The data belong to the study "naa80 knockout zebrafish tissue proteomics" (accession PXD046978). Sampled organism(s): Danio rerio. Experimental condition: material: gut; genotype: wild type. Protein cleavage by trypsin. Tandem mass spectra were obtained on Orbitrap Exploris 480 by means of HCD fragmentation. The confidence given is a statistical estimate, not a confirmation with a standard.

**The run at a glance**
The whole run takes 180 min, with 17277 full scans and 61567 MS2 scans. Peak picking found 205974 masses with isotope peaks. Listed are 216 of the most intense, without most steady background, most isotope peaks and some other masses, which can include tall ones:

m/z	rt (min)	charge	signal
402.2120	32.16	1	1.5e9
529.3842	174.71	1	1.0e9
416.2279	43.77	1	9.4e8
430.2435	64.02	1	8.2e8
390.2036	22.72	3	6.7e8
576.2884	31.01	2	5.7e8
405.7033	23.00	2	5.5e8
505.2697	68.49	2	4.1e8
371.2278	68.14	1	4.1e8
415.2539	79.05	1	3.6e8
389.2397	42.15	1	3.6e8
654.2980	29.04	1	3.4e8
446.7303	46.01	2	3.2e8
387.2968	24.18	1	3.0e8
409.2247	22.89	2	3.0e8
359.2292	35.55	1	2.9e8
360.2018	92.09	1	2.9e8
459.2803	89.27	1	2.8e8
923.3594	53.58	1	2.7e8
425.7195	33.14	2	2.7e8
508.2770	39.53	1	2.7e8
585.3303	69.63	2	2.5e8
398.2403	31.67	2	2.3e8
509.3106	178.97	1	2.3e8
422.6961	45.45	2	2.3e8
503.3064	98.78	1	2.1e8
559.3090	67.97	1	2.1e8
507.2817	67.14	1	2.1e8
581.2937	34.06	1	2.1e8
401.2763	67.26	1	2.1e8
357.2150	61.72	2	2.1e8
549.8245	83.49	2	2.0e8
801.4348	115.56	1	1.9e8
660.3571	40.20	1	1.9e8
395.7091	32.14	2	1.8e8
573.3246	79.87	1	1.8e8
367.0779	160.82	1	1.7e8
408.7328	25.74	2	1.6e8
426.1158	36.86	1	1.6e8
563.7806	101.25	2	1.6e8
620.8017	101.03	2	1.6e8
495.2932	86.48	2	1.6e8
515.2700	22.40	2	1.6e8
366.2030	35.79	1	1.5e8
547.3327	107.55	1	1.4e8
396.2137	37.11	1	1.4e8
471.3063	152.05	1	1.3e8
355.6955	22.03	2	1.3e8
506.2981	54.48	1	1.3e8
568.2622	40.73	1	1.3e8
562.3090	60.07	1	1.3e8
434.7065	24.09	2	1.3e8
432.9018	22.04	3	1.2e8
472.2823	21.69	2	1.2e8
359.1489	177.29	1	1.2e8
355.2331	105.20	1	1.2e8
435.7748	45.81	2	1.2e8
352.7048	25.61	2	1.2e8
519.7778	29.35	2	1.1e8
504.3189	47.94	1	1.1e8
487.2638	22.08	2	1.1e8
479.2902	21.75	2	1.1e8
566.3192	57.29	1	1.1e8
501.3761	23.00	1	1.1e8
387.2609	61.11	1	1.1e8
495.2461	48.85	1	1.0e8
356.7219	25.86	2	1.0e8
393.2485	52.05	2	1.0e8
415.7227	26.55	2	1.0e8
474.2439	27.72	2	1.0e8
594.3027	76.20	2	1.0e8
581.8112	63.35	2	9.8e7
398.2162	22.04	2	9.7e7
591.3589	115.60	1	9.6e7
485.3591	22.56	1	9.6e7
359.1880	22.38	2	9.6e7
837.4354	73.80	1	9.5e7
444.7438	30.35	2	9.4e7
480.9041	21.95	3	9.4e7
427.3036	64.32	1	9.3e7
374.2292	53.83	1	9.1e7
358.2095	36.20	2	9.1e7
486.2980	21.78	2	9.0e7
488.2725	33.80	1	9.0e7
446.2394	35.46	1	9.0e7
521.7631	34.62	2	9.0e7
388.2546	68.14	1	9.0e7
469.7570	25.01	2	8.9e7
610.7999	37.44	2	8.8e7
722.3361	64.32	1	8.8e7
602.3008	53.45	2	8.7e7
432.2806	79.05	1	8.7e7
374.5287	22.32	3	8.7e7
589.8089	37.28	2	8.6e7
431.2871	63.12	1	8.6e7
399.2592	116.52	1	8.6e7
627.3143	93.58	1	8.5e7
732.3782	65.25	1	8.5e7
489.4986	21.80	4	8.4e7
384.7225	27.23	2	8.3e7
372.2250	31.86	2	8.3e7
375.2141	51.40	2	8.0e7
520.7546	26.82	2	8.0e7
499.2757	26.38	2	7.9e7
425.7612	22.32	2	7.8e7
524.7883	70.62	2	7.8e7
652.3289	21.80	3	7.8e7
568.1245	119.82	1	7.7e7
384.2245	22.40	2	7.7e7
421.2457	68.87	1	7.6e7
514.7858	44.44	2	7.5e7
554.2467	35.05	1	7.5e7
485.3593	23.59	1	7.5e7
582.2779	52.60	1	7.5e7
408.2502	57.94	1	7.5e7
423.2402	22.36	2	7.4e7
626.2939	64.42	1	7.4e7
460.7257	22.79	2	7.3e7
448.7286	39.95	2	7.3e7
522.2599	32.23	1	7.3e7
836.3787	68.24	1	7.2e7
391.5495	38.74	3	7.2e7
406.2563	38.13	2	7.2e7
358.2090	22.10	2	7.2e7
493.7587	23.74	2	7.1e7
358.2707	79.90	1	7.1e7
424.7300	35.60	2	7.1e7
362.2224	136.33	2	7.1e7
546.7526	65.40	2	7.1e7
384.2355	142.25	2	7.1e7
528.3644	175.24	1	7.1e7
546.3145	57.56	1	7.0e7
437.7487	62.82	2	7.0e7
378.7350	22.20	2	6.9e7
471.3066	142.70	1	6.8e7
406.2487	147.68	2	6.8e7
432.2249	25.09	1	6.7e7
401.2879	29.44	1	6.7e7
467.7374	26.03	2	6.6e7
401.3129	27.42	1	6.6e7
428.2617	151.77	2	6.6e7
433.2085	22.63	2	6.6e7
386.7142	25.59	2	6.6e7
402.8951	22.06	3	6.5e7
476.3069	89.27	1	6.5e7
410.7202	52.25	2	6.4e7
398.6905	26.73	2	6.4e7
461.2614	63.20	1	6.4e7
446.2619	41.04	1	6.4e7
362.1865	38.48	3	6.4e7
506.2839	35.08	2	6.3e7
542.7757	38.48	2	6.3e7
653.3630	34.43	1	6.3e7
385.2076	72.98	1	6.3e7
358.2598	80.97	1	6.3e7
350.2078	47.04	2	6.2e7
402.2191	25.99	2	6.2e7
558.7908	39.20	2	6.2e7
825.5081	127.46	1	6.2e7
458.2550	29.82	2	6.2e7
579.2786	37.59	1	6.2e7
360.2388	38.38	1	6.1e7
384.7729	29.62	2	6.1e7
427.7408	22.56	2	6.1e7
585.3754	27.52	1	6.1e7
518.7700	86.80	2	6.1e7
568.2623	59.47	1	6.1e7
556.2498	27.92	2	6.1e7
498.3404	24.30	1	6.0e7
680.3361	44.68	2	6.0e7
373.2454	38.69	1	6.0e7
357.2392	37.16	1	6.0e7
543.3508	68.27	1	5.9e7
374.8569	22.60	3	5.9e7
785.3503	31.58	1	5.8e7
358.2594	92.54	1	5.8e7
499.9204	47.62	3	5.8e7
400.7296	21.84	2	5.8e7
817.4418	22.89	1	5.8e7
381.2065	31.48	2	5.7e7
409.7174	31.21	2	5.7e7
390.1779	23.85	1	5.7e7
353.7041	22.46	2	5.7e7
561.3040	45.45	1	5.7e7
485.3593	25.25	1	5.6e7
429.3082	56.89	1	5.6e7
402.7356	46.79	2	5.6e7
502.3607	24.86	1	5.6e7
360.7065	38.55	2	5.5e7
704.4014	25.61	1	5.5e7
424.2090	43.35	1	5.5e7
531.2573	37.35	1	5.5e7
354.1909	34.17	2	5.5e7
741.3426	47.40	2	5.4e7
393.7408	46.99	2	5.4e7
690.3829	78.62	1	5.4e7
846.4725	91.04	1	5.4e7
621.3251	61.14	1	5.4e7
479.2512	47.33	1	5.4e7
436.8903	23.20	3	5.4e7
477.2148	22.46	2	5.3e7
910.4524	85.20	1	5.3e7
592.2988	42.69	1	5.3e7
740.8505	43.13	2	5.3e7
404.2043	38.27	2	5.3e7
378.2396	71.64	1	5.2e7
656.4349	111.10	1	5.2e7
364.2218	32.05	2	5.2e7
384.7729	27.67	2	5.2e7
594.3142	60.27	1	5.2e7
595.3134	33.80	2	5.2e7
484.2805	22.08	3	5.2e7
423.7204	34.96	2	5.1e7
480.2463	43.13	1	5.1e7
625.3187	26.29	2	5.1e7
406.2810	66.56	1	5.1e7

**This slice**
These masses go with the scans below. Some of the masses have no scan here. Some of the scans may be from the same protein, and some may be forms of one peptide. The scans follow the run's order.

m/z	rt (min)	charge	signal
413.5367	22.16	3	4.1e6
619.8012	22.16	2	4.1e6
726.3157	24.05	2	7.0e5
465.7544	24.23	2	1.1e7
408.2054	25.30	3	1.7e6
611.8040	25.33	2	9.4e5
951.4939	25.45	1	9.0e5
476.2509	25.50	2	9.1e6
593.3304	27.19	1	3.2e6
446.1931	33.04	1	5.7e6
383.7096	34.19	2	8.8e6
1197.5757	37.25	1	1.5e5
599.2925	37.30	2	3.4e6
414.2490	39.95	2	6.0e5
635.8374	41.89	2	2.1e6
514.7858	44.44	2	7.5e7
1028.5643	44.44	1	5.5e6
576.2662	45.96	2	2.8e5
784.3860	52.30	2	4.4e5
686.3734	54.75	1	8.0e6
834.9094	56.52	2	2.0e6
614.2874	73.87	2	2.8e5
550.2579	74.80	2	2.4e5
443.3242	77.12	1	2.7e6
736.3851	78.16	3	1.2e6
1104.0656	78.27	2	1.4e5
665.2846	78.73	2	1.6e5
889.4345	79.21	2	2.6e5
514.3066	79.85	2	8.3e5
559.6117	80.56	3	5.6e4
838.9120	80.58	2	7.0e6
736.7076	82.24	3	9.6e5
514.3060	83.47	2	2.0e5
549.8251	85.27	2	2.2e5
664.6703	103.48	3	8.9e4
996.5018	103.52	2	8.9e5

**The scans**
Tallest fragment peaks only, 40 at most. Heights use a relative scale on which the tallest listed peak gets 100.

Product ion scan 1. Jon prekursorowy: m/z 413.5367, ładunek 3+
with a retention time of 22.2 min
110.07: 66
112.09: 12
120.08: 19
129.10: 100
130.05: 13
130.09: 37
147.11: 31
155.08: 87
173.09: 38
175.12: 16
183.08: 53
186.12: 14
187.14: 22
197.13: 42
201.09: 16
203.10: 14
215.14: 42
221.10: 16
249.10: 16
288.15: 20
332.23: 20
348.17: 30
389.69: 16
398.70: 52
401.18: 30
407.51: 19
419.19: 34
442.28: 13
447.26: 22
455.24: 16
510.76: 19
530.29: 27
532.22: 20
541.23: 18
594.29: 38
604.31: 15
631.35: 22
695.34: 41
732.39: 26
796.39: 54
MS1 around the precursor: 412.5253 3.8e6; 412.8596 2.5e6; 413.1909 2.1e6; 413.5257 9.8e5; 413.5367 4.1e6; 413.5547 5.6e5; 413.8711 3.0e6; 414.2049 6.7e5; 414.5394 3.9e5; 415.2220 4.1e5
Potential peptides:
  EAEITTM(ox)DGKK: firm
Protein: Fatty acid-binding protein 10-A, liver basic (fabp10a, Q9I8L5)
Fragment matches: 129.10 y1-H2O+; 796.39 y7+; 183.08 b2-H2O+; 398.70 y7++; 197.13 internal-IT-H2O; 215.14 internal-IT; 695.34 y6+; 173.09 a2+; 594.29 y5+; 130.09 y1-NH3+; 147.11 y1+; 348.17 y6++; 530.29 y5-CH4SO+; 732.39 y7-CH4SO+; 631.35 y6-CH4SO+; 447.26 y4+; 187.14 internal-IT-CO; 332.23 y3+; 510.76 y9-H2O++; 455.24 y8++; 201.09 b2+; 389.69 y7-H2O++; 186.12 internal-GK; 203.10 internal-TT

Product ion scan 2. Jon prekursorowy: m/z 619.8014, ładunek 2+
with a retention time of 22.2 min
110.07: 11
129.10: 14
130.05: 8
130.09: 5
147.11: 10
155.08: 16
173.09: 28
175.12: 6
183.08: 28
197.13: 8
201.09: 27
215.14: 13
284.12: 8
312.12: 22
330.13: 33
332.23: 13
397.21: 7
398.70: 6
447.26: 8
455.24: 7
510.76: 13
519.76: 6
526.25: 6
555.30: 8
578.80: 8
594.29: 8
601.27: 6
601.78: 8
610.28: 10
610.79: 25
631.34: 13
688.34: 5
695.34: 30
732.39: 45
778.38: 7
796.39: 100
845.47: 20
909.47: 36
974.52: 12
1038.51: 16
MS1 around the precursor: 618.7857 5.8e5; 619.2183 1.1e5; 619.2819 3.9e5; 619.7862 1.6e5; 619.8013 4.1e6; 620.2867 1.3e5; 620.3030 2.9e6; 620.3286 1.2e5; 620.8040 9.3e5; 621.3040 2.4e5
Same neutral mass as scan 1, in a different charge state and at about the same time. Shared peaks include that scan's y1+, y3+, y4+, y5+, y6+, y7+, y7++ and y8++.
Potential peptides:
  EAEITTM(ox)DGKK: firm
Protein: Fatty acid-binding protein 10-A, liver basic (fabp10a, Q9I8L5)
Fragment matches: 796.39 y7+; 732.39 y7-CH4SO+; 909.47 y8+; 330.13 b3+; 695.34 y6+; 183.08 b2-H2O+; 173.09 a2+; 201.09 b2+; 312.12 b3-H2O+; 845.47 y8-CH4SO+; 1038.51 y9+; 129.10 y1-H2O+; 510.76 y9-H2O++; 332.23 y3+; 215.14 internal-IT; 631.34 y6-CH4SO+; 974.52 y9-CH4SO+; 147.11 y1+; 594.29 y5+; 197.13 internal-IT-H2O; 447.26 y4+; 455.24 y8++; 778.38 y7-H2O+; 526.25 b5-H2O+; 519.76 y9++; 398.70 y7++; 130.09 y1-NH3+

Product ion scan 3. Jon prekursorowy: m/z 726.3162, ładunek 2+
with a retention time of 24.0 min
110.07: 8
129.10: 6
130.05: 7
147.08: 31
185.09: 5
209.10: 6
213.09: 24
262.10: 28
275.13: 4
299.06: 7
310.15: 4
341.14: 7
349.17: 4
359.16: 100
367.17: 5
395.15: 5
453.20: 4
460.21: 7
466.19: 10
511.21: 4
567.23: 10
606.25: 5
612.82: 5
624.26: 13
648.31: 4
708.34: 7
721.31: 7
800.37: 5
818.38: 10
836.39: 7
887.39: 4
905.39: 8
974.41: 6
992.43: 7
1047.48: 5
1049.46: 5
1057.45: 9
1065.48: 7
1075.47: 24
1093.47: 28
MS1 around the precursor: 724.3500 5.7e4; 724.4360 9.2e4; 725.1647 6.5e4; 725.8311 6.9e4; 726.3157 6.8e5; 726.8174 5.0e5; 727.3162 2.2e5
Potential peptides:
  C(cam)PHATGPPSSTPDQ: firm
Protein: Latexin (lxn, A0A286Y993)
Fragment matches: 359.16 y3+; 147.08 y1+; 1093.47 b11+; 262.10 y2+; 1075.47 b11-H2O+; 213.09 internal-PD; 624.26 b6+; 567.23 b5+; 466.19 b4+; 905.39 b9+; 110.07 imm H; 460.21 y4+; 721.31 b7+; 341.14 y3-H2O+; 1065.48 a11+; 130.05 y1-NH3+; 992.43 b10+; 209.10 internal-HA; 974.41 b10-H2O+; 185.09 internal-PS; 367.17 internal-HATG; 606.25 b6-H2O+; 395.15 b3+; 453.20 b9++; 887.39 b9-H2O+; 310.15 internal-HAT

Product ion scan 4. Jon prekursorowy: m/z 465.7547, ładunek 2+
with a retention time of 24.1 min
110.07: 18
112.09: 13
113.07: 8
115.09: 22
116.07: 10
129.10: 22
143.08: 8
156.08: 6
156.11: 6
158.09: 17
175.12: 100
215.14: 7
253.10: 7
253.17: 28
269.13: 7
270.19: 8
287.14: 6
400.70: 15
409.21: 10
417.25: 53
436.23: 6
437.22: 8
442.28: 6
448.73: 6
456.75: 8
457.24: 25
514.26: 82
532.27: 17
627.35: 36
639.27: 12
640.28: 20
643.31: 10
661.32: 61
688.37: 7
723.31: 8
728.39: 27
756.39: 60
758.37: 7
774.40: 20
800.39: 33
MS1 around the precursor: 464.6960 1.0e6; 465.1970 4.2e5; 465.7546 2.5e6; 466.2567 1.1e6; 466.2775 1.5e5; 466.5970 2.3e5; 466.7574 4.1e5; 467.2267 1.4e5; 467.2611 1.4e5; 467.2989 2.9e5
Potential peptides:
  LREDLER: good
Fragment matches: 175.12 y1+; 514.26 b4+; 661.32 y5+; 756.39 b6+; 417.25 y3+; 627.35 b5+; 800.39 y6-NH3+; 253.17 b2-NH3+; 728.39 a6+; 457.24 precursor-NH3++; 158.09 y1-NH3+; 532.27 y4+; 400.70 y6-NH3++; 112.09 imm R-NH3; 643.31 y5-H2O+; 409.21 y6++; 456.75 precursor-H2O++; 270.19 b2+; 287.14 y2-NH3+

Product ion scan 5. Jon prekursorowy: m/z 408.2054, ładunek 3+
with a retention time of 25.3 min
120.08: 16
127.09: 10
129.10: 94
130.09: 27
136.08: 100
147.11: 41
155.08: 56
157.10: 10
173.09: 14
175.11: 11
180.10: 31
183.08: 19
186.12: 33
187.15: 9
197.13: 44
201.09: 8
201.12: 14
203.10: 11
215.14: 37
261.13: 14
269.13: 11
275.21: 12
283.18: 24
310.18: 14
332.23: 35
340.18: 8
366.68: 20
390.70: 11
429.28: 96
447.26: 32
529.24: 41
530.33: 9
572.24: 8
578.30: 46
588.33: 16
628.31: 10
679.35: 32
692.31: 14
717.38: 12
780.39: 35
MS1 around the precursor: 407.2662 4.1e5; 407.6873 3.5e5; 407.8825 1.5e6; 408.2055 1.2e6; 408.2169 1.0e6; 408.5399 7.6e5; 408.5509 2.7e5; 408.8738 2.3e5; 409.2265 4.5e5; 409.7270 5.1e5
Relative to scan 2, the neutral mass is about 15.99 Da lighter. Shared peaks include scan 2's b2+, y1+, y3+ and y4+. Shifted by that mass, divided by the ion's charge: that scan's y5+ to 578.30, y6+ to 679.35, y7+ to 780.39, y7++ to 390.70.
Potential peptides:
  EAEITTMDGKK: firm
Protein: Fatty acid-binding protein 10-A, liver basic (fabp10a, Q9I8L5)
Fragment matches: 129.10 y1-H2O+; 578.30 y5+; 147.11 y1+; 332.23 y3+; 780.39 y7+; 679.35 y6+; 447.26 y4+; 130.09 y1-NH3+; 183.08 b2-H2O+; 173.09 a2+; 275.21 y2+; 390.70 y7++; 340.18 y6++; 201.09 b2+
Probably mixed in: IM(ox)GPNYTPGKK (3+, m/z 407.88): 261.13 b2+; 429.28 y4+; 529.24 b5+; 530.33 y5+; 692.31 b6+

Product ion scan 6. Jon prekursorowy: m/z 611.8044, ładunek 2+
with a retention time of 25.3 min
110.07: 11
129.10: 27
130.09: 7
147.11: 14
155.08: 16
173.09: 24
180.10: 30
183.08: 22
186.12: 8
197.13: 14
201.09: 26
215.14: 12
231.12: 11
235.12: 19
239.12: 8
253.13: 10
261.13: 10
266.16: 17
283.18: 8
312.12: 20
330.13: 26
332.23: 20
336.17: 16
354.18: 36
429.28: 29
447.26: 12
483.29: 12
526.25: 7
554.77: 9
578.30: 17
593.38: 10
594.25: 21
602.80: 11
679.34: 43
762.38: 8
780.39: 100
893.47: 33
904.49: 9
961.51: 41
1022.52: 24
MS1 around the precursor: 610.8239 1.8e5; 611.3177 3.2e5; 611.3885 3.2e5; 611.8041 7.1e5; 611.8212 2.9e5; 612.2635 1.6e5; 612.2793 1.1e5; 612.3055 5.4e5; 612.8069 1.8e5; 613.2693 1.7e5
Same neutral mass as scan 5, in a different charge state and at about the same time. The peaks in common include that scan's b2+, y1+, y3+, y4+, y5+, y6+ and y7+.
Potential peptides:
  EAEITTMDGKK: firm
Protein: Fatty acid-binding protein 10-A, liver basic (fabp10a, Q9I8L5)
Fragment matches: 780.39 y7+; 679.34 y6+; 893.47 y8+; 129.10 y1-H2O+; 330.13 b3+; 201.09 b2+; 173.09 a2+; 1022.52 y9+; 183.08 b2-H2O+; 332.23 y3+; 312.12 b3-H2O+; 578.30 y5+; 197.13 internal-IT-H2O; 147.11 y1+; 447.26 y4+; 215.14 internal-IT; 602.80 precursor-H2O++; 762.38 y7-H2O+; 186.12 internal-GK; 130.09 y1-NH3+; 526.25 b5-H2O+

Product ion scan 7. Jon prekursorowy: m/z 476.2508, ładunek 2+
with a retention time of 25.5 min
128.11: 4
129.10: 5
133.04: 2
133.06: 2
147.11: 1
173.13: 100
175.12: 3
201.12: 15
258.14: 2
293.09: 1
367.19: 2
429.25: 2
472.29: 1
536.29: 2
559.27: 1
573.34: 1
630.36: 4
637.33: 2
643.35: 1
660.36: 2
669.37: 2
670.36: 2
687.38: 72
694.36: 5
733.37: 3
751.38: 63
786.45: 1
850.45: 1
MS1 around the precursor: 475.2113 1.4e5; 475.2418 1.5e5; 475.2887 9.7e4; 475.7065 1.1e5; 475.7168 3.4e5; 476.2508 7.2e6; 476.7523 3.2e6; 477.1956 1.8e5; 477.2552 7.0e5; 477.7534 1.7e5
Potential peptides:
  TVGGTTM(ox)IR: firm
Protein: Fatty acid-binding protein 10-A, liver basic (fabp10a, Q9I8L5)
Fragment matches: 173.13 a2+; 687.38 y7-CH4SO+; 751.38 y7+; 201.12 b2+; 694.36 y6+; 630.36 y6-CH4SO+; 733.37 y7-H2O+; 175.12 y1+; 536.29 y4+; 637.33 y5+; 367.19 y7-H2O++; 258.14 b3+; 786.45 y8-CH4SO+; 850.45 y8+; 472.29 y4-CH4SO+; 573.34 y5-CH4SO+

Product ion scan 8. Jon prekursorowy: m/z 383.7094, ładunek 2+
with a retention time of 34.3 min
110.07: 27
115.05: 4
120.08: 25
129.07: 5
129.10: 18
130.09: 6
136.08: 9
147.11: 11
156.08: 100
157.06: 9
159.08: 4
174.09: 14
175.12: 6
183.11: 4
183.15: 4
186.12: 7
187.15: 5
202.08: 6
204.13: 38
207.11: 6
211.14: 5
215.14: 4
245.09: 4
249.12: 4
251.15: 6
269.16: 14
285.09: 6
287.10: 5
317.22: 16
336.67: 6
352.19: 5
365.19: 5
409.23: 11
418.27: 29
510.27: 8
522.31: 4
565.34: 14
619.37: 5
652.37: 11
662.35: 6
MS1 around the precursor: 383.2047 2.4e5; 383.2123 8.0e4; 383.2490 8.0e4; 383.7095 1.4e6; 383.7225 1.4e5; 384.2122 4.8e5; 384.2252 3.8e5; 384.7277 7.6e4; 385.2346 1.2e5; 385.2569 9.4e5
Potential peptides:
  NSFTIGK: firm
Protein: Fatty acid-binding protein 10-A, liver basic (fabp10a, Q9I8L5)
Fragment matches: 204.13 y2+; 418.27 y4+; 120.08 imm F; 129.10 y1-H2O+; 317.22 y3+; 174.09 a2+; 565.34 y5+; 147.11 y1+; 652.37 y6+; 186.12 y2-H2O+; 130.09 y1-NH3+; 202.08 b2+

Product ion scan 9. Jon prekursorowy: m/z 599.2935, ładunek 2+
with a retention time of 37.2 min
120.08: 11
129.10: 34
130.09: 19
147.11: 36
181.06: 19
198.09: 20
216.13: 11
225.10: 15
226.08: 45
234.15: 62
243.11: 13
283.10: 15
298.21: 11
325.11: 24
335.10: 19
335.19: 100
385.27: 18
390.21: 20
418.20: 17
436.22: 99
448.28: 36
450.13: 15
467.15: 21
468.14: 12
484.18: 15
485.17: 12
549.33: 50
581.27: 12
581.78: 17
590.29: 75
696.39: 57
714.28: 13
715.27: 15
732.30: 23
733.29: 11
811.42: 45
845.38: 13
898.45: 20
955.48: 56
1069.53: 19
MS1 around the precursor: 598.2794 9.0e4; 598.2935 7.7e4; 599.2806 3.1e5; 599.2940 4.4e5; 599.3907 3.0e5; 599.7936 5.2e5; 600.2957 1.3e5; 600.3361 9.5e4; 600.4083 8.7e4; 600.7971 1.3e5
Potential peptides:
  QNGSDFTITSK: firm
Protein: Fatty acid-binding protein 10-A, liver basic (fabp10a, Q9I8L5)
Fragment matches: 335.19 y3+; 590.29 precursor-H2O++; 234.15 y2+; 696.39 y6+; 955.48 y9+; 549.33 y5+; 226.08 b2-NH3+; 811.42 y7+; 448.28 y4+; 147.11 y1+; 129.10 y1-H2O+; 732.30 b7-H2O+; 898.45 y8+; 1069.53 y10+; 130.09 y1-NH3+; 225.10 b2-H2O+; 283.10 b3-NH3+; 484.18 b5-H2O+; 845.38 b8-H2O+; 243.11 b2+; 485.17 b5-NH3+; 733.29 b7-NH3+; 120.08 imm F

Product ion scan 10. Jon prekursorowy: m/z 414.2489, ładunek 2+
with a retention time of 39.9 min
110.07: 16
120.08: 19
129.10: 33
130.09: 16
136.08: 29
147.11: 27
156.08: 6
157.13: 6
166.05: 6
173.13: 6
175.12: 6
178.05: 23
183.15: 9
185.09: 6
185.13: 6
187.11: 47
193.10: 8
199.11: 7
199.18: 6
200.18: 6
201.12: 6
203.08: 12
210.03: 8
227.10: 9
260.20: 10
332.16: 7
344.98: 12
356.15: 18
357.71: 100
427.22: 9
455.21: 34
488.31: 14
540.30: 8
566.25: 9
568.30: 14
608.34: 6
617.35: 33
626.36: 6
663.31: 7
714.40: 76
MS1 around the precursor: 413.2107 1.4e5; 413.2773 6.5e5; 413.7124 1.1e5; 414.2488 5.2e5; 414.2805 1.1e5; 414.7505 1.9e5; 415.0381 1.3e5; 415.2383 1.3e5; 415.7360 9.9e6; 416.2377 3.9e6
Potential peptides:
  LPEEVIK: firm
Protein: Fatty acid-binding protein 10-A, liver basic (fabp10a, Q9I8L5)
Fragment matches: 357.71 y6++; 714.40 y6+; 455.21 internal-PEEV; 129.10 y1-H2O+; 617.35 y5+; 147.11 y1+; 356.15 internal-PEE; 130.09 y1-NH3+; 488.31 y4+; 568.30 b5+; 260.20 y2+; 227.10 internal-PE; 183.15 a2+; 540.30 a5+; 199.11 internal-PE-CO

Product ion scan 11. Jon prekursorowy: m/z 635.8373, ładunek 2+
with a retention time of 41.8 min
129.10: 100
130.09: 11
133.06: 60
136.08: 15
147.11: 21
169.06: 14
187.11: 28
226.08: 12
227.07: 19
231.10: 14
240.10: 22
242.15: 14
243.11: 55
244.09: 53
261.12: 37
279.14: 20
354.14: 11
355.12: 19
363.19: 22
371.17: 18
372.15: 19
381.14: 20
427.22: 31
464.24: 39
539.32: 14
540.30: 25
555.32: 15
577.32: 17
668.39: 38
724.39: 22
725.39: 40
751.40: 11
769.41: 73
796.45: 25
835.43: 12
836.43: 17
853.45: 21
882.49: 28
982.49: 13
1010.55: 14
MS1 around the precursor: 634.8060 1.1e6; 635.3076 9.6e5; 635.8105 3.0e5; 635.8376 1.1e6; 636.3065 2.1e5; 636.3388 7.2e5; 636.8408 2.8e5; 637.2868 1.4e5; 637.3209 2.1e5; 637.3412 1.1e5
Potential peptides:
  DVKPVTEIQQN: firm
Protein: Fatty acid-binding protein 10-A, liver basic (fabp10a, Q9I8L5)
Fragment matches: 769.41 b7+; 133.06 y1+; 243.11 y2-H2O+; 244.09 y2-NH3+; 261.12 y2+; 427.22 internal-PVTE; 882.49 b8+; 187.11 a2+; 540.30 internal-PVTEI; 372.15 y3-NH3+; 371.17 y3-H2O+; 1010.55 b9+; 539.32 b5+; 751.40 b7-H2O+

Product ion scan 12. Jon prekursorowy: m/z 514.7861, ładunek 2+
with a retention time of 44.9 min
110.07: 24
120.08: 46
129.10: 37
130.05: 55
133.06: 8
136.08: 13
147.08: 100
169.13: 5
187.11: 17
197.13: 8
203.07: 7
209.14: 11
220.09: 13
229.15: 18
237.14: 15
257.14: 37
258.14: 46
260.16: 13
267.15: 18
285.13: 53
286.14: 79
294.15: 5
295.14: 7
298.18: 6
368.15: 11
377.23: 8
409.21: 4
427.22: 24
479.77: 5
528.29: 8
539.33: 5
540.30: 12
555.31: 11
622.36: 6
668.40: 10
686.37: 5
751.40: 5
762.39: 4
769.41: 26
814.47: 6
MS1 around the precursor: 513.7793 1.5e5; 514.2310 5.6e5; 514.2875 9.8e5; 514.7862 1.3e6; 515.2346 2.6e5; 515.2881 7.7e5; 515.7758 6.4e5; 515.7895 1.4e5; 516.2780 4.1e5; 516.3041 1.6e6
Potential peptides:
  DVKPVTEIQ: firm
Protein: Fatty acid-binding protein 10-A, liver basic (fabp10a, Q9I8L5)
Fragment matches: 147.08 y1+; 130.05 y1-NH3+; 769.41 b7+; 427.22 internal-PVTE; 187.11 a2+; 260.16 y2+; 540.30 internal-PVTEI; 814.47 y7+; 622.36 b6-H2O+; 298.18 internal-PVT; 539.33 b5+; 751.40 b7-H2O+; 686.37 y6+

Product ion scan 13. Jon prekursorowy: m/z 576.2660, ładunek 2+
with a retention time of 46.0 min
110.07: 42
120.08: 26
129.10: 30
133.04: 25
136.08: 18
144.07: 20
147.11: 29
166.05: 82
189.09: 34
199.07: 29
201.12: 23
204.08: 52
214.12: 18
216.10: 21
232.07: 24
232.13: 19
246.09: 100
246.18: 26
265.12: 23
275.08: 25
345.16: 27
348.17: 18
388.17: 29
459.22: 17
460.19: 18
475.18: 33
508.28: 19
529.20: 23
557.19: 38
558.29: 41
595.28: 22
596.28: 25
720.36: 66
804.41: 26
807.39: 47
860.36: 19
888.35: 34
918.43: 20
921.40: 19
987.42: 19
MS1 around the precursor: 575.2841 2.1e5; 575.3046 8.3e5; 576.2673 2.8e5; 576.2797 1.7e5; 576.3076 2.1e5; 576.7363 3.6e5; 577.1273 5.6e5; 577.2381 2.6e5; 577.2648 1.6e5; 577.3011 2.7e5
Potential peptides:
  DTQSPDFDVK: firm
Protein: Calpain-5a (capn5a, A0JMG3)
Fragment matches: 720.36 y6+; 807.39 y7+; 189.09 a2+; 475.18 internal-PDFD; 129.10 y1-H2O+; 199.07 b2-H2O+; 147.11 y1+; 246.18 y2+; 120.08 imm F; 918.43 y8-NH3+; 508.28 y4+; 459.22 y8-H2O++

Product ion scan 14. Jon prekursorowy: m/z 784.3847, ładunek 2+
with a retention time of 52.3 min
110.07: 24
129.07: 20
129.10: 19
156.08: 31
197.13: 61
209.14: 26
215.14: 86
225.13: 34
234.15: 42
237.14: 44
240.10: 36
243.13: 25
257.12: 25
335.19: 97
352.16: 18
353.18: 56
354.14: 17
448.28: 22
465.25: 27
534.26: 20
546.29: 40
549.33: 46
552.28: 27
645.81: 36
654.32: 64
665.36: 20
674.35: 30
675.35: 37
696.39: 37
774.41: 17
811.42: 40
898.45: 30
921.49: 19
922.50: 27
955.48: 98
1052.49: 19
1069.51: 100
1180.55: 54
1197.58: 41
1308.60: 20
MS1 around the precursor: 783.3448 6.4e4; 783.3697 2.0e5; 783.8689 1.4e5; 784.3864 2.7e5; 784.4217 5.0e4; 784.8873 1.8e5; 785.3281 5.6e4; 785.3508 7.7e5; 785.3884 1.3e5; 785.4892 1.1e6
Against scan 9, the neutral mass is about 370.18 Da heavier. The peaks in common include that scan's y3+, y4+, y5+, y6+, y7+, y8+, y9+ and y10+.
Potential peptides:
  EIQQNGSDFTITSK: firm
Protein: Fatty acid-binding protein 10-A, liver basic (fabp10a, Q9I8L5)
Fragment matches: 1069.51 y10+; 955.48 y9+; 335.19 y3+; 215.14 a2+; 654.32 y12-H2O++; 353.18 b3-H2O+; 1180.55 y11-NH3+; 549.33 y5+; 234.15 y2+; 1197.58 y11+; 811.42 y7+; 696.39 y6+; 225.13 b2-H2O+; 898.45 y8+; 243.13 b2+; 257.12 internal-QQ; 448.28 y4+; 1308.60 y12-NH3+; 1052.49 y10-NH3+; 129.10 y1-H2O+

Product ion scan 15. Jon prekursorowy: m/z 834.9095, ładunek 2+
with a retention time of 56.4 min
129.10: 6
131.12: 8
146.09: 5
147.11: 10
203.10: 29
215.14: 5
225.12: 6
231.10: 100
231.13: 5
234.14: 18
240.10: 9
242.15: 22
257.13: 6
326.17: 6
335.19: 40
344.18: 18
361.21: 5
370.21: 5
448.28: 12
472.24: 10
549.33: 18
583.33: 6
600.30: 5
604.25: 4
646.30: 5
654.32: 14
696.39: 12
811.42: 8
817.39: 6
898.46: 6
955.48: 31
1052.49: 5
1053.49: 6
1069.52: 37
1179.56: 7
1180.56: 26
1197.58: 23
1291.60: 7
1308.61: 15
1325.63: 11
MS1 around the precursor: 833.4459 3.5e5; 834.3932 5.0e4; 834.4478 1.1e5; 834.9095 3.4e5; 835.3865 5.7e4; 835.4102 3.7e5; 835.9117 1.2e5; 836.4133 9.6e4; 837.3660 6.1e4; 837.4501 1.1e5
Against scan 14, this peptide measures about 101.05 Da heavier. Recurring here: that scan's y4+, y5+, y6+, y7+, y8+, y9+, y10+ and y11+. Moved by the same mass: scan 14's b2+ to 344.18 (b3+ here).
Potential peptides:
  TEIQQNGSDFTITSK: firm
Protein: Fatty acid-binding protein 10-A, liver basic (fabp10a, Q9I8L5)
Fragment matches: 231.10 b2+; 335.19 y3+; 1069.52 y10+; 955.48 y9+; 203.10 a2+; 1180.56 y11-NH3+; 1197.58 y11+; 242.15 internal-IQ; 344.18 b3+; 549.33 y5+; 234.14 y2+; 1308.61 y12-NH3+; 654.32 y12-H2O++; 448.28 y4+; 696.39 y6+; 1325.63 y12+; 472.24 b4+; 147.11 y1+; 811.42 y7+; 1179.56 y11-H2O+; 898.46 y8+; 129.10 y1-H2O+; 257.13 internal-QQ; 1053.49 y10-NH3+ isotope; 326.17 b3-H2O+; 370.21 internal-IQQ; 215.14 internal-TI; 600.30 b5+; 1052.49 y10-NH3+

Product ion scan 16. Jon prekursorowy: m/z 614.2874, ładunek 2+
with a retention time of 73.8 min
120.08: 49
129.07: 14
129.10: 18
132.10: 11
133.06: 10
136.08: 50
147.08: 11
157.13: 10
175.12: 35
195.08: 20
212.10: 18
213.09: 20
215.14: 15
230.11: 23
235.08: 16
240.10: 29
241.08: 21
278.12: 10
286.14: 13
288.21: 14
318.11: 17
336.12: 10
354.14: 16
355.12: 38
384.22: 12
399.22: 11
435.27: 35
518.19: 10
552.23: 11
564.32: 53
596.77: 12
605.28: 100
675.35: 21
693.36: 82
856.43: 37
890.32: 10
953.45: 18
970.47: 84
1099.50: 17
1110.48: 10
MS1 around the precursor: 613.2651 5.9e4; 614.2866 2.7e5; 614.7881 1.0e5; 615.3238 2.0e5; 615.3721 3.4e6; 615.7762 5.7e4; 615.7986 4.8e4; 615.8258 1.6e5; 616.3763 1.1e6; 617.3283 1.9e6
Potential peptides:
  QENYEEFLR: firm
Protein: Fatty acid-binding protein 10-A, liver basic (fabp10a, Q9I8L5)
Fragment matches: 605.28 precursor-H2O++; 970.47 y7+; 693.36 y5+; 564.32 y4+; 136.08 imm Y; 120.08 imm F; 355.12 b3-NH3+; 856.43 y6+; 435.27 y3+; 175.12 y1+; 240.10 b2-H2O+; 230.11 a2+; 675.35 y5-H2O+; 241.08 b2-NH3+; 953.45 y7-NH3+; 1099.50 y8+; 354.14 b3-H2O+; 288.21 y2+; 518.19 b4-NH3+; 278.12 internal-NY

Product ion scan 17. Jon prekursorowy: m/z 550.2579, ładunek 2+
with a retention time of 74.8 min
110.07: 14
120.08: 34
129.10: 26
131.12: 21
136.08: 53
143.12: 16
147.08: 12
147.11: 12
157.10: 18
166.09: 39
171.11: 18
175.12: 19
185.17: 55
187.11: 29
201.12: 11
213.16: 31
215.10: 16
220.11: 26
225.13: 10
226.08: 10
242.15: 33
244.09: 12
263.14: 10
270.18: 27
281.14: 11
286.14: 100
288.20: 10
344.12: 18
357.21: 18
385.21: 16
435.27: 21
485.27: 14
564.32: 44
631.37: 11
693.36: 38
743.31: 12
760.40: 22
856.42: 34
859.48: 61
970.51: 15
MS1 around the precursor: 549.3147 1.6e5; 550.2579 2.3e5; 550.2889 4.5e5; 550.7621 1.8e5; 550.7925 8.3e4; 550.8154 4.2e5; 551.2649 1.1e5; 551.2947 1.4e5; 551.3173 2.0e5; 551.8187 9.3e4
Relative to scan 16, the neutral mass is about 128.06 Da lighter. Shared peaks include scan 16's y1+, y2+, y3+, y4+, y5+ and y6+.
Potential peptides:
  ENYEEFLR: firm
Protein: Fatty acid-binding protein 10-A, liver basic (fabp10a, Q9I8L5)
Fragment matches: 136.08 imm Y; 564.32 y4+; 693.36 y5+; 856.42 y6+; 120.08 imm F; 435.27 y3+; 175.12 y1+; 244.09 b2+; 226.08 b2-H2O+; 288.20 y2+

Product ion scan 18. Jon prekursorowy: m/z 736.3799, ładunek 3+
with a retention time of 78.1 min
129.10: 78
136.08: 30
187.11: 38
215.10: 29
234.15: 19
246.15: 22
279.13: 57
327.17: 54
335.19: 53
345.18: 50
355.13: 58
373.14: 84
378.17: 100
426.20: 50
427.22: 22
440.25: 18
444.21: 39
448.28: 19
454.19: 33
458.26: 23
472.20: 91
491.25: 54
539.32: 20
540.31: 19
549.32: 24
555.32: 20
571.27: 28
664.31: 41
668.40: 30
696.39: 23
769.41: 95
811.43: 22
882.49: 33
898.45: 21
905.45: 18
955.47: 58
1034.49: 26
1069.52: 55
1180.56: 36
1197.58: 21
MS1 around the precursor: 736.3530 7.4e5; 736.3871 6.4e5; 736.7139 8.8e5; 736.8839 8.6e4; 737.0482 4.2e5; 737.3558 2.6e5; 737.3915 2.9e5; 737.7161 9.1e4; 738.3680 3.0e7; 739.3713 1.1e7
Against scan 15, this peptide measures about 538.31 Da heavier. Recurring here: that scan's y4+, y5+, y6+, y7+, y8+, y9+, y10+ and y11+. Shifted by that mass: scan 15's b2+ to 769.41 (b7+ here), b3+ to 882.49 (b8+ here).
Potential peptides:
  DVKPVTEIQQNGSDFTITSK: firm
Protein: Fatty acid-binding protein 10-A, liver basic (fabp10a, Q9I8L5)
Fragment matches: 769.41 b7+; 129.10 y1-H2O+; 955.47 y9+; 1069.52 y10+; 335.19 y3+; 187.11 a2+; 1180.56 y11-NH3+; 882.49 b8+; 215.10 b2+; 549.32 y5+; 696.39 y6+; 427.22 internal-PVTE; 811.43 y7+; 898.45 y8+; 1197.58 y11+; 539.32 b5+; 234.15 y2+; 448.28 y4+; 440.25 b4+

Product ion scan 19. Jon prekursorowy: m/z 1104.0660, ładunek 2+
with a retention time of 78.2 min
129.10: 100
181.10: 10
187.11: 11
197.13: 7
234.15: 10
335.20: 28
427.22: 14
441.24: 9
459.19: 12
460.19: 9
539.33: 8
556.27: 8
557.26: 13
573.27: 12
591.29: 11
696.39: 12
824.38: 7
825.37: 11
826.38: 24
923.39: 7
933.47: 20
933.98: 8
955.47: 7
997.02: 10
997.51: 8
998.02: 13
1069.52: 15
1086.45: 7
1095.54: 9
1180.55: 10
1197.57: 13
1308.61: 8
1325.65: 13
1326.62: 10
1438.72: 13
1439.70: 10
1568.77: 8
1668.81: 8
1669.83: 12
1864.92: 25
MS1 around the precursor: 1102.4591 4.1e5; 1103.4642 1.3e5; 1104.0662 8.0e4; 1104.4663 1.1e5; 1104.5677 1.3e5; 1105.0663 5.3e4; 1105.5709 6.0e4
Same neutral mass as scan 18, in a different charge state and at about the same time. Recurring here: that scan's b5+, y2+, y3+, y6+, y9+, y10+ and y11+.
Potential peptides:
  DVKPVTEIQQNGSDFTITSK: firm
Protein: Fatty acid-binding protein 10-A, liver basic (fabp10a, Q9I8L5)
Fragment matches: 129.10 y1-H2O+; 335.20 y3+; 1864.92 y17+; 826.38 y15-NH3++; 1069.52 y10+; 427.22 internal-PVTE; 1438.72 y13+; 1197.57 y11+; 1325.65 y12+; 696.39 y6+; 187.11 a2+; 234.15 y2+; 997.02 y18++; 1180.55 y11-NH3+; 1095.54 precursor-NH3++; 1308.61 y12-NH3+; 539.33 b5+; 1668.81 y15+; 955.47 y9+; 197.13 internal-PV

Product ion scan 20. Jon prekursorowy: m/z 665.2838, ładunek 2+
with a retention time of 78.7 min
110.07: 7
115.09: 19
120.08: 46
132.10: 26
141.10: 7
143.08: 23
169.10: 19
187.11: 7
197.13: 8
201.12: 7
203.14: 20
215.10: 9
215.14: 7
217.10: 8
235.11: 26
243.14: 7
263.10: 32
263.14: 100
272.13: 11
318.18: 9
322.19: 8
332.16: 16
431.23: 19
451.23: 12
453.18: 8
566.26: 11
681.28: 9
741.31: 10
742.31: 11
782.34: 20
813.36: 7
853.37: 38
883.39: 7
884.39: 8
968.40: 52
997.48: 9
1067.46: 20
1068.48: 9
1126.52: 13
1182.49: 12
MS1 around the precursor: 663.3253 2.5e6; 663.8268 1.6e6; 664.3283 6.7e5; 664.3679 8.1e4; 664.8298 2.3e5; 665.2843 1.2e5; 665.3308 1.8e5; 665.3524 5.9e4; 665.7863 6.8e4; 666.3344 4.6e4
Potential peptides:
  FDVDATDDEFR: firm
Protein: 5'-3' exoribonuclease (xrn2, A0A0R4ISJ3)
Fragment matches: 968.40 y8+; 120.08 imm F; 853.37 y7+; 263.10 b2+; 235.11 a2+; 782.34 y6+; 1067.46 y9+; 1182.49 y10+; 451.23 y3+; 566.26 y4+; 215.10 internal-DV; 681.28 y5+; 322.19 y2+; 187.11 internal-DV-CO

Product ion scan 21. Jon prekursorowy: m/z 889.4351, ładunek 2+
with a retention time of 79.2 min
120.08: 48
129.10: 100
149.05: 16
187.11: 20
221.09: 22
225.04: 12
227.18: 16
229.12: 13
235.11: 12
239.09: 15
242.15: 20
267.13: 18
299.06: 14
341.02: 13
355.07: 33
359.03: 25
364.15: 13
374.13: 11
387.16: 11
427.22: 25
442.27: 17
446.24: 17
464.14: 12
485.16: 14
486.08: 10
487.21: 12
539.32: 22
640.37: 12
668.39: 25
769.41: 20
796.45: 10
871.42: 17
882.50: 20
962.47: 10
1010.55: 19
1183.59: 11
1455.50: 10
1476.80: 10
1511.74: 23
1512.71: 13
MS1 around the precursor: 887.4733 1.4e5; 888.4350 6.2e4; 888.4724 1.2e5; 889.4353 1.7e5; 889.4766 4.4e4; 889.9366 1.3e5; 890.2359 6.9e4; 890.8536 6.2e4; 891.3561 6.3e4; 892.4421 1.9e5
Relative to scan 18, the neutral mass is about 429.26 Da lighter. Recurring here: scan 18's b5+, b7+ and b8+. Moved by the same mass: scan 18's y6+ to 267.13 (y2+ here).
Potential peptides:
  DVKPVTEIQQNGSDFT: good
Protein: Fatty acid-binding protein 10-A, liver basic (fabp10a, Q9I8L5)
Fragment matches: 120.08 imm F; 427.22 internal-PVTE; 1511.74 b14+; 539.32 b5+; 769.41 b7+; 187.11 a2+; 882.50 b8+; 1010.55 b9+; 267.13 y2+; 364.15 y3-H2O+; 640.37 b6+; 374.13 internal-NGSD

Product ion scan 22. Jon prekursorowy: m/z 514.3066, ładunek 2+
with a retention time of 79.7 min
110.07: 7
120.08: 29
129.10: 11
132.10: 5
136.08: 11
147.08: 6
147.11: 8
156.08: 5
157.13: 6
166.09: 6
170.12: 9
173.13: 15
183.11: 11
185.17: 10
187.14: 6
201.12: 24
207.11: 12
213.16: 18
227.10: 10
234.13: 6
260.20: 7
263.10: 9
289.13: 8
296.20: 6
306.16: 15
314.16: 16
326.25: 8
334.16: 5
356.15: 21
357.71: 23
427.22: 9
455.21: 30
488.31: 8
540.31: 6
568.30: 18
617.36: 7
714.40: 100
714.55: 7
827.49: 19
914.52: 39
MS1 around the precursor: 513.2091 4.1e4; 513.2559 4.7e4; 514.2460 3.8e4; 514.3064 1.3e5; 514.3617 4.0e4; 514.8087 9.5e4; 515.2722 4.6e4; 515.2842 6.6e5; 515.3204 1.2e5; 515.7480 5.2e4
Relative to scan 10, the neutral mass is about 200.12 Da heavier. The peaks in common include scan 10's y1+, y2+, y4+, y5+, y6+ and y6++.
Potential peptides:
  ISLPEEVIK: firm
Protein: Fatty acid-binding protein 10-A, liver basic (fabp10a, Q9I8L5)
Fragment matches: 714.40 y6+; 914.52 y8+; 455.21 internal-PEEV; 201.12 b2+; 357.71 y6++; 356.15 internal-PEE; 827.49 y7+; 213.16 internal-VI; 568.30 internal-PEEVI; 173.13 a2+; 129.10 y1-H2O+; 183.11 b2-H2O+; 185.17 internal-VI-CO; 227.10 internal-PE; 427.22 internal-SLPE; 488.31 y4+; 147.11 y1+; 617.36 y5+; 260.20 y2+; 540.31 b5+; 296.20 b3-H2O+

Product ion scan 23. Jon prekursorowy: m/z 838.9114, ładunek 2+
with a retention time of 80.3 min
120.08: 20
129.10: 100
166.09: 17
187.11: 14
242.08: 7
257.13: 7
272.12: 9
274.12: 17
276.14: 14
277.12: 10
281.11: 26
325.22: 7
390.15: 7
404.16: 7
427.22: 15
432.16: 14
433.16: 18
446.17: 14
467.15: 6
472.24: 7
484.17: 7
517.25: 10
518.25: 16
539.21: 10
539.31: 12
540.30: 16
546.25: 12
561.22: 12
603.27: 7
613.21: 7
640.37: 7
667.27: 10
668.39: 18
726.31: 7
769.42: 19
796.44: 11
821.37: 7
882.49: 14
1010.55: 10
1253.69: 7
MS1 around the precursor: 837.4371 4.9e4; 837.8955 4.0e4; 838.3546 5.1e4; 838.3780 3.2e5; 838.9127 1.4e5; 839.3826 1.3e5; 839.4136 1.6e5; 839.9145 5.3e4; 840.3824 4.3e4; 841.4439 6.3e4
Against scan 21, the neutral mass is about 101.05 Da lighter. The peaks in common include scan 21's b5+, b6+, b7+, b8+ and b9+. Shifted by that mass: scan 21's y2+ to 166.09 (y1+ here).
Potential peptides:
  DVKPVTEIQQNGSDF: firm
Protein: Fatty acid-binding protein 10-A, liver basic (fabp10a, Q9I8L5)
Fragment matches: 281.11 y2+; 120.08 imm F; 769.42 b7+; 166.09 y1+; 540.30 internal-PVTEI; 427.22 internal-PVTE; 187.11 a2+; 882.49 b8+; 539.31 b5+; 667.27 y6+; 539.21 y5+; 1010.55 b9+; 325.22 internal-VKP; 472.24 internal-TEIQ; 640.37 b6+

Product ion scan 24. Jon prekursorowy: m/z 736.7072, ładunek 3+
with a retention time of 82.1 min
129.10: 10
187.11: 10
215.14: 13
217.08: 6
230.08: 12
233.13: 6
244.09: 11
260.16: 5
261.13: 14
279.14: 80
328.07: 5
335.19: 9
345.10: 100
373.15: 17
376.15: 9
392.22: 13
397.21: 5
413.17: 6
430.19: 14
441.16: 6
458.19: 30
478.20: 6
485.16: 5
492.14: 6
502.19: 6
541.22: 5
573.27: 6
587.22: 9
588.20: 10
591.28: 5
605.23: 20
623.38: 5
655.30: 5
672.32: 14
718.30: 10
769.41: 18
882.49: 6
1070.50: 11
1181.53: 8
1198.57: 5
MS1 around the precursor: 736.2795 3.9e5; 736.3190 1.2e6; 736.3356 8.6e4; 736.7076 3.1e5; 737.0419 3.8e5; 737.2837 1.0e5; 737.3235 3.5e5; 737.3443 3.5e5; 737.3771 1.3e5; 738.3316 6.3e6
Against scan 18, the neutral mass is about 0.98 Da heavier. Recurring here: that scan's b7+, b8+ and y3+. Shifted by that mass: scan 18's y10+ to 1070.50, y11+ to 1198.57.
Potential peptides:
  DVKPVTEIQQN(deam)GSDFTITSK: good
Protein: Fatty acid-binding protein 10-A, liver basic (fabp10a, Q9I8L5)
Fragment matches: 769.41 b7+; 1070.50 y10+; 187.11 a2+; 129.10 y1-H2O+; 335.19 y3+; 1181.53 y11-NH3+; 882.49 b8+; 655.30 y12-NH3++; 397.21 y7-H2O++; 1198.57 y11+; 591.28 y11-NH3++

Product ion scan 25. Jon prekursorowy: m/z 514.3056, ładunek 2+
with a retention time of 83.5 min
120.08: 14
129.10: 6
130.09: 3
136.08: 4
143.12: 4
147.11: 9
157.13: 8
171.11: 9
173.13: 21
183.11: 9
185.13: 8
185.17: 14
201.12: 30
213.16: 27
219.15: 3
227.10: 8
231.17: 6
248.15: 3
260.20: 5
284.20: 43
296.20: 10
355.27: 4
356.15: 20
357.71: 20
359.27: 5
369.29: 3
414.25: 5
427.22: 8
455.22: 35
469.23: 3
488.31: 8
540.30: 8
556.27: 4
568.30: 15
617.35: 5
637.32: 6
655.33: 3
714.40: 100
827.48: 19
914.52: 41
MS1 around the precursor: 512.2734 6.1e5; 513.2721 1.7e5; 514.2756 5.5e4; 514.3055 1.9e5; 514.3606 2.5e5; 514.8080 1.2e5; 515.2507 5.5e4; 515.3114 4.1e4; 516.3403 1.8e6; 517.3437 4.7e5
The same precursor as scan 22, but 4 min later. The peaks in common include that scan's y1+, y2+, y4+, y5+, y6+, y6++, y7+ and y8+.
Potential peptides:
  ISLPEEVIK: firm
Protein: Fatty acid-binding protein 10-A, liver basic (fabp10a, Q9I8L5)
Fragment matches: 714.40 y6+; 914.52 y8+; 455.22 internal-PEEV; 201.12 b2+; 213.16 internal-VI; 173.13 a2+; 356.15 internal-PEE; 357.71 y6++; 827.48 y7+; 568.30 internal-PEEVI; 185.17 internal-VI-CO; 296.20 b3-H2O+; 147.11 y1+; 183.11 b2-H2O+; 488.31 y4+; 227.10 internal-PE; 427.22 internal-SLPE; 540.30 b5+; 129.10 y1-H2O+; 414.25 y7++; 617.35 y5+; 359.27 y3+; 260.20 y2+; 130.09 y1-NH3+

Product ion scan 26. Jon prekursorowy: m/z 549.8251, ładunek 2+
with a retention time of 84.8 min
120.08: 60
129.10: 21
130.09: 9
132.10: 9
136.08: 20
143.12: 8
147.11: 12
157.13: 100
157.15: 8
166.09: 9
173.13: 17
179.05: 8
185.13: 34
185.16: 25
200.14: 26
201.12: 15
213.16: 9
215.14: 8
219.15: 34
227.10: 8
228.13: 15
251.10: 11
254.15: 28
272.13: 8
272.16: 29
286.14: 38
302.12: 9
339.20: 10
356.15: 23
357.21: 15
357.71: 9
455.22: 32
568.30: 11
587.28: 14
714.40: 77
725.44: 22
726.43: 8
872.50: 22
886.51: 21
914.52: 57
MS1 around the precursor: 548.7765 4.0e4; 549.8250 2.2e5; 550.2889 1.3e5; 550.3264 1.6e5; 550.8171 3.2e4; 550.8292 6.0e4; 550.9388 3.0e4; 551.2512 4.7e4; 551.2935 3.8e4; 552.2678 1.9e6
Compared with scan 22, the neutral mass is about 71.04 Da heavier. Shared peaks include scan 22's y1+, y6+, y6++ and y8+. Shifted by that mass: scan 22's b2+ to 272.16 (b3+ here).
Potential peptides:
  AISLPEEVIK: good
Protein: Fatty acid-binding protein 10-A, liver basic (fabp10a, Q9I8L5)
Fragment matches: 157.13 a2+; 714.40 y6+; 914.52 y8+; 185.13 b2+; 455.22 internal-PEEV; 272.16 b3+; 254.15 b3-H2O+; 356.15 internal-PEE; 129.10 y1-H2O+; 147.11 y1+; 568.30 internal-PEEVI; 357.71 y6++; 130.09 y1-NH3+

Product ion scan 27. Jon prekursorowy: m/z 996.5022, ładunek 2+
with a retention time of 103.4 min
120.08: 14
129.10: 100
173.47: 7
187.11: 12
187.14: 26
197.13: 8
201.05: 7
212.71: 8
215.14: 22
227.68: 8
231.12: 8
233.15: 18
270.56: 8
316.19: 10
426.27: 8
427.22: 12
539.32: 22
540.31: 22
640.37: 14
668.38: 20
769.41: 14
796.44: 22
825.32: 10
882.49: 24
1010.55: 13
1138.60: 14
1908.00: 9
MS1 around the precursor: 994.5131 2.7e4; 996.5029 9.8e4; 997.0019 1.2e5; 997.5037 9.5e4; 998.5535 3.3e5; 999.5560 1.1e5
Against scan 21, this peptide measures about 214.13 Da heavier. The peaks in common include that scan's b5+, b6+, b7+, b8+ and b9+.
Potential peptides:
  DVKPVTEIQQNGSDFTIT: good
Protein: Fatty acid-binding protein 10-A, liver basic (fabp10a, Q9I8L5)
Fragment matches: 882.49 b8+; 540.31 internal-PVTEI; 215.14 y2-H2O+; 539.32 b5+; 233.15 y2+; 120.08 imm F; 769.41 b7+; 640.37 b6+; 1010.55 b9+; 187.11 a2+; 316.19 y3-H2O+

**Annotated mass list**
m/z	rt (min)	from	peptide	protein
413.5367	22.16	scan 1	EAEITTM(ox)DGKK	fabp10a
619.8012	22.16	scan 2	EAEITTM(ox)DGKK	fabp10a
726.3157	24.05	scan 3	C(cam)PHATGPPSSTPDQ	lxn
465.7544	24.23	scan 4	LREDLER	-
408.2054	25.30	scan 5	EAEITTMDGKK	fabp10a
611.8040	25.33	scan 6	EAEITTMDGKK	fabp10a
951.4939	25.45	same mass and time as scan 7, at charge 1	TVGGTTM(ox)IR	fabp10a
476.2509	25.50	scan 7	TVGGTTM(ox)IR	fabp10a
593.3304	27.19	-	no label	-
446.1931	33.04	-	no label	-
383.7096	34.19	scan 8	NSFTIGK	fabp10a
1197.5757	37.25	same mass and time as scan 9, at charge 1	QNGSDFTITSK	fabp10a
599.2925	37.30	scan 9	QNGSDFTITSK	fabp10a
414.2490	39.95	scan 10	LPEEVIK	fabp10a
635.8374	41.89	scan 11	DVKPVTEIQQN	fabp10a
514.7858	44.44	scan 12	DVKPVTEIQ	fabp10a
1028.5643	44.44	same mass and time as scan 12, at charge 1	DVKPVTEIQ	fabp10a
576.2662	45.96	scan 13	DTQSPDFDVK	capn5a
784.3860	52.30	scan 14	EIQQNGSDFTITSK	fabp10a
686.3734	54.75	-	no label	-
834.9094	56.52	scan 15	TEIQQNGSDFTITSK	fabp10a
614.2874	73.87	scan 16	QENYEEFLR	fabp10a
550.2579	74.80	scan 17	ENYEEFLR	fabp10a
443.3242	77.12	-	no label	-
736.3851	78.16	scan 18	DVKPVTEIQQNGSDFTITSK	fabp10a
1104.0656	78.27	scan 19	DVKPVTEIQQNGSDFTITSK	fabp10a
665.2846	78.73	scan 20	FDVDATDDEFR	xrn2
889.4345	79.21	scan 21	DVKPVTEIQQNGSDFT	fabp10a
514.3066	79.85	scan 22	ISLPEEVIK	fabp10a
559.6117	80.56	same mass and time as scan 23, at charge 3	DVKPVTEIQQNGSDF	fabp10a
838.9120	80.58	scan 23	DVKPVTEIQQNGSDF	fabp10a
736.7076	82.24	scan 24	DVKPVTEIQQN(deam)GSDFTITSK	fabp10a
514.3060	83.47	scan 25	ISLPEEVIK	fabp10a
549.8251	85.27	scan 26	AISLPEEVIK	fabp10a
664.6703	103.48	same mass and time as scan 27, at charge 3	DVKPVTEIQQNGSDFTIT	fabp10a
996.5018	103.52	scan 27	DVKPVTEIQQNGSDFTIT	fabp10a

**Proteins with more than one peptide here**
- Scans 1, 2, 5, 6, 7, 8, 9, 10, 11, 12, 14, 15, 16, 17, 18, 19, 21, 22, 23, 24, 25, 26 and 27: 17 peptides of Fatty acid-binding protein 10-A, liver basic (fabp10a, Q9I8L5). These scans cover residues 12-30, 34-53, 61-78 and 113-121 of its 126 residues.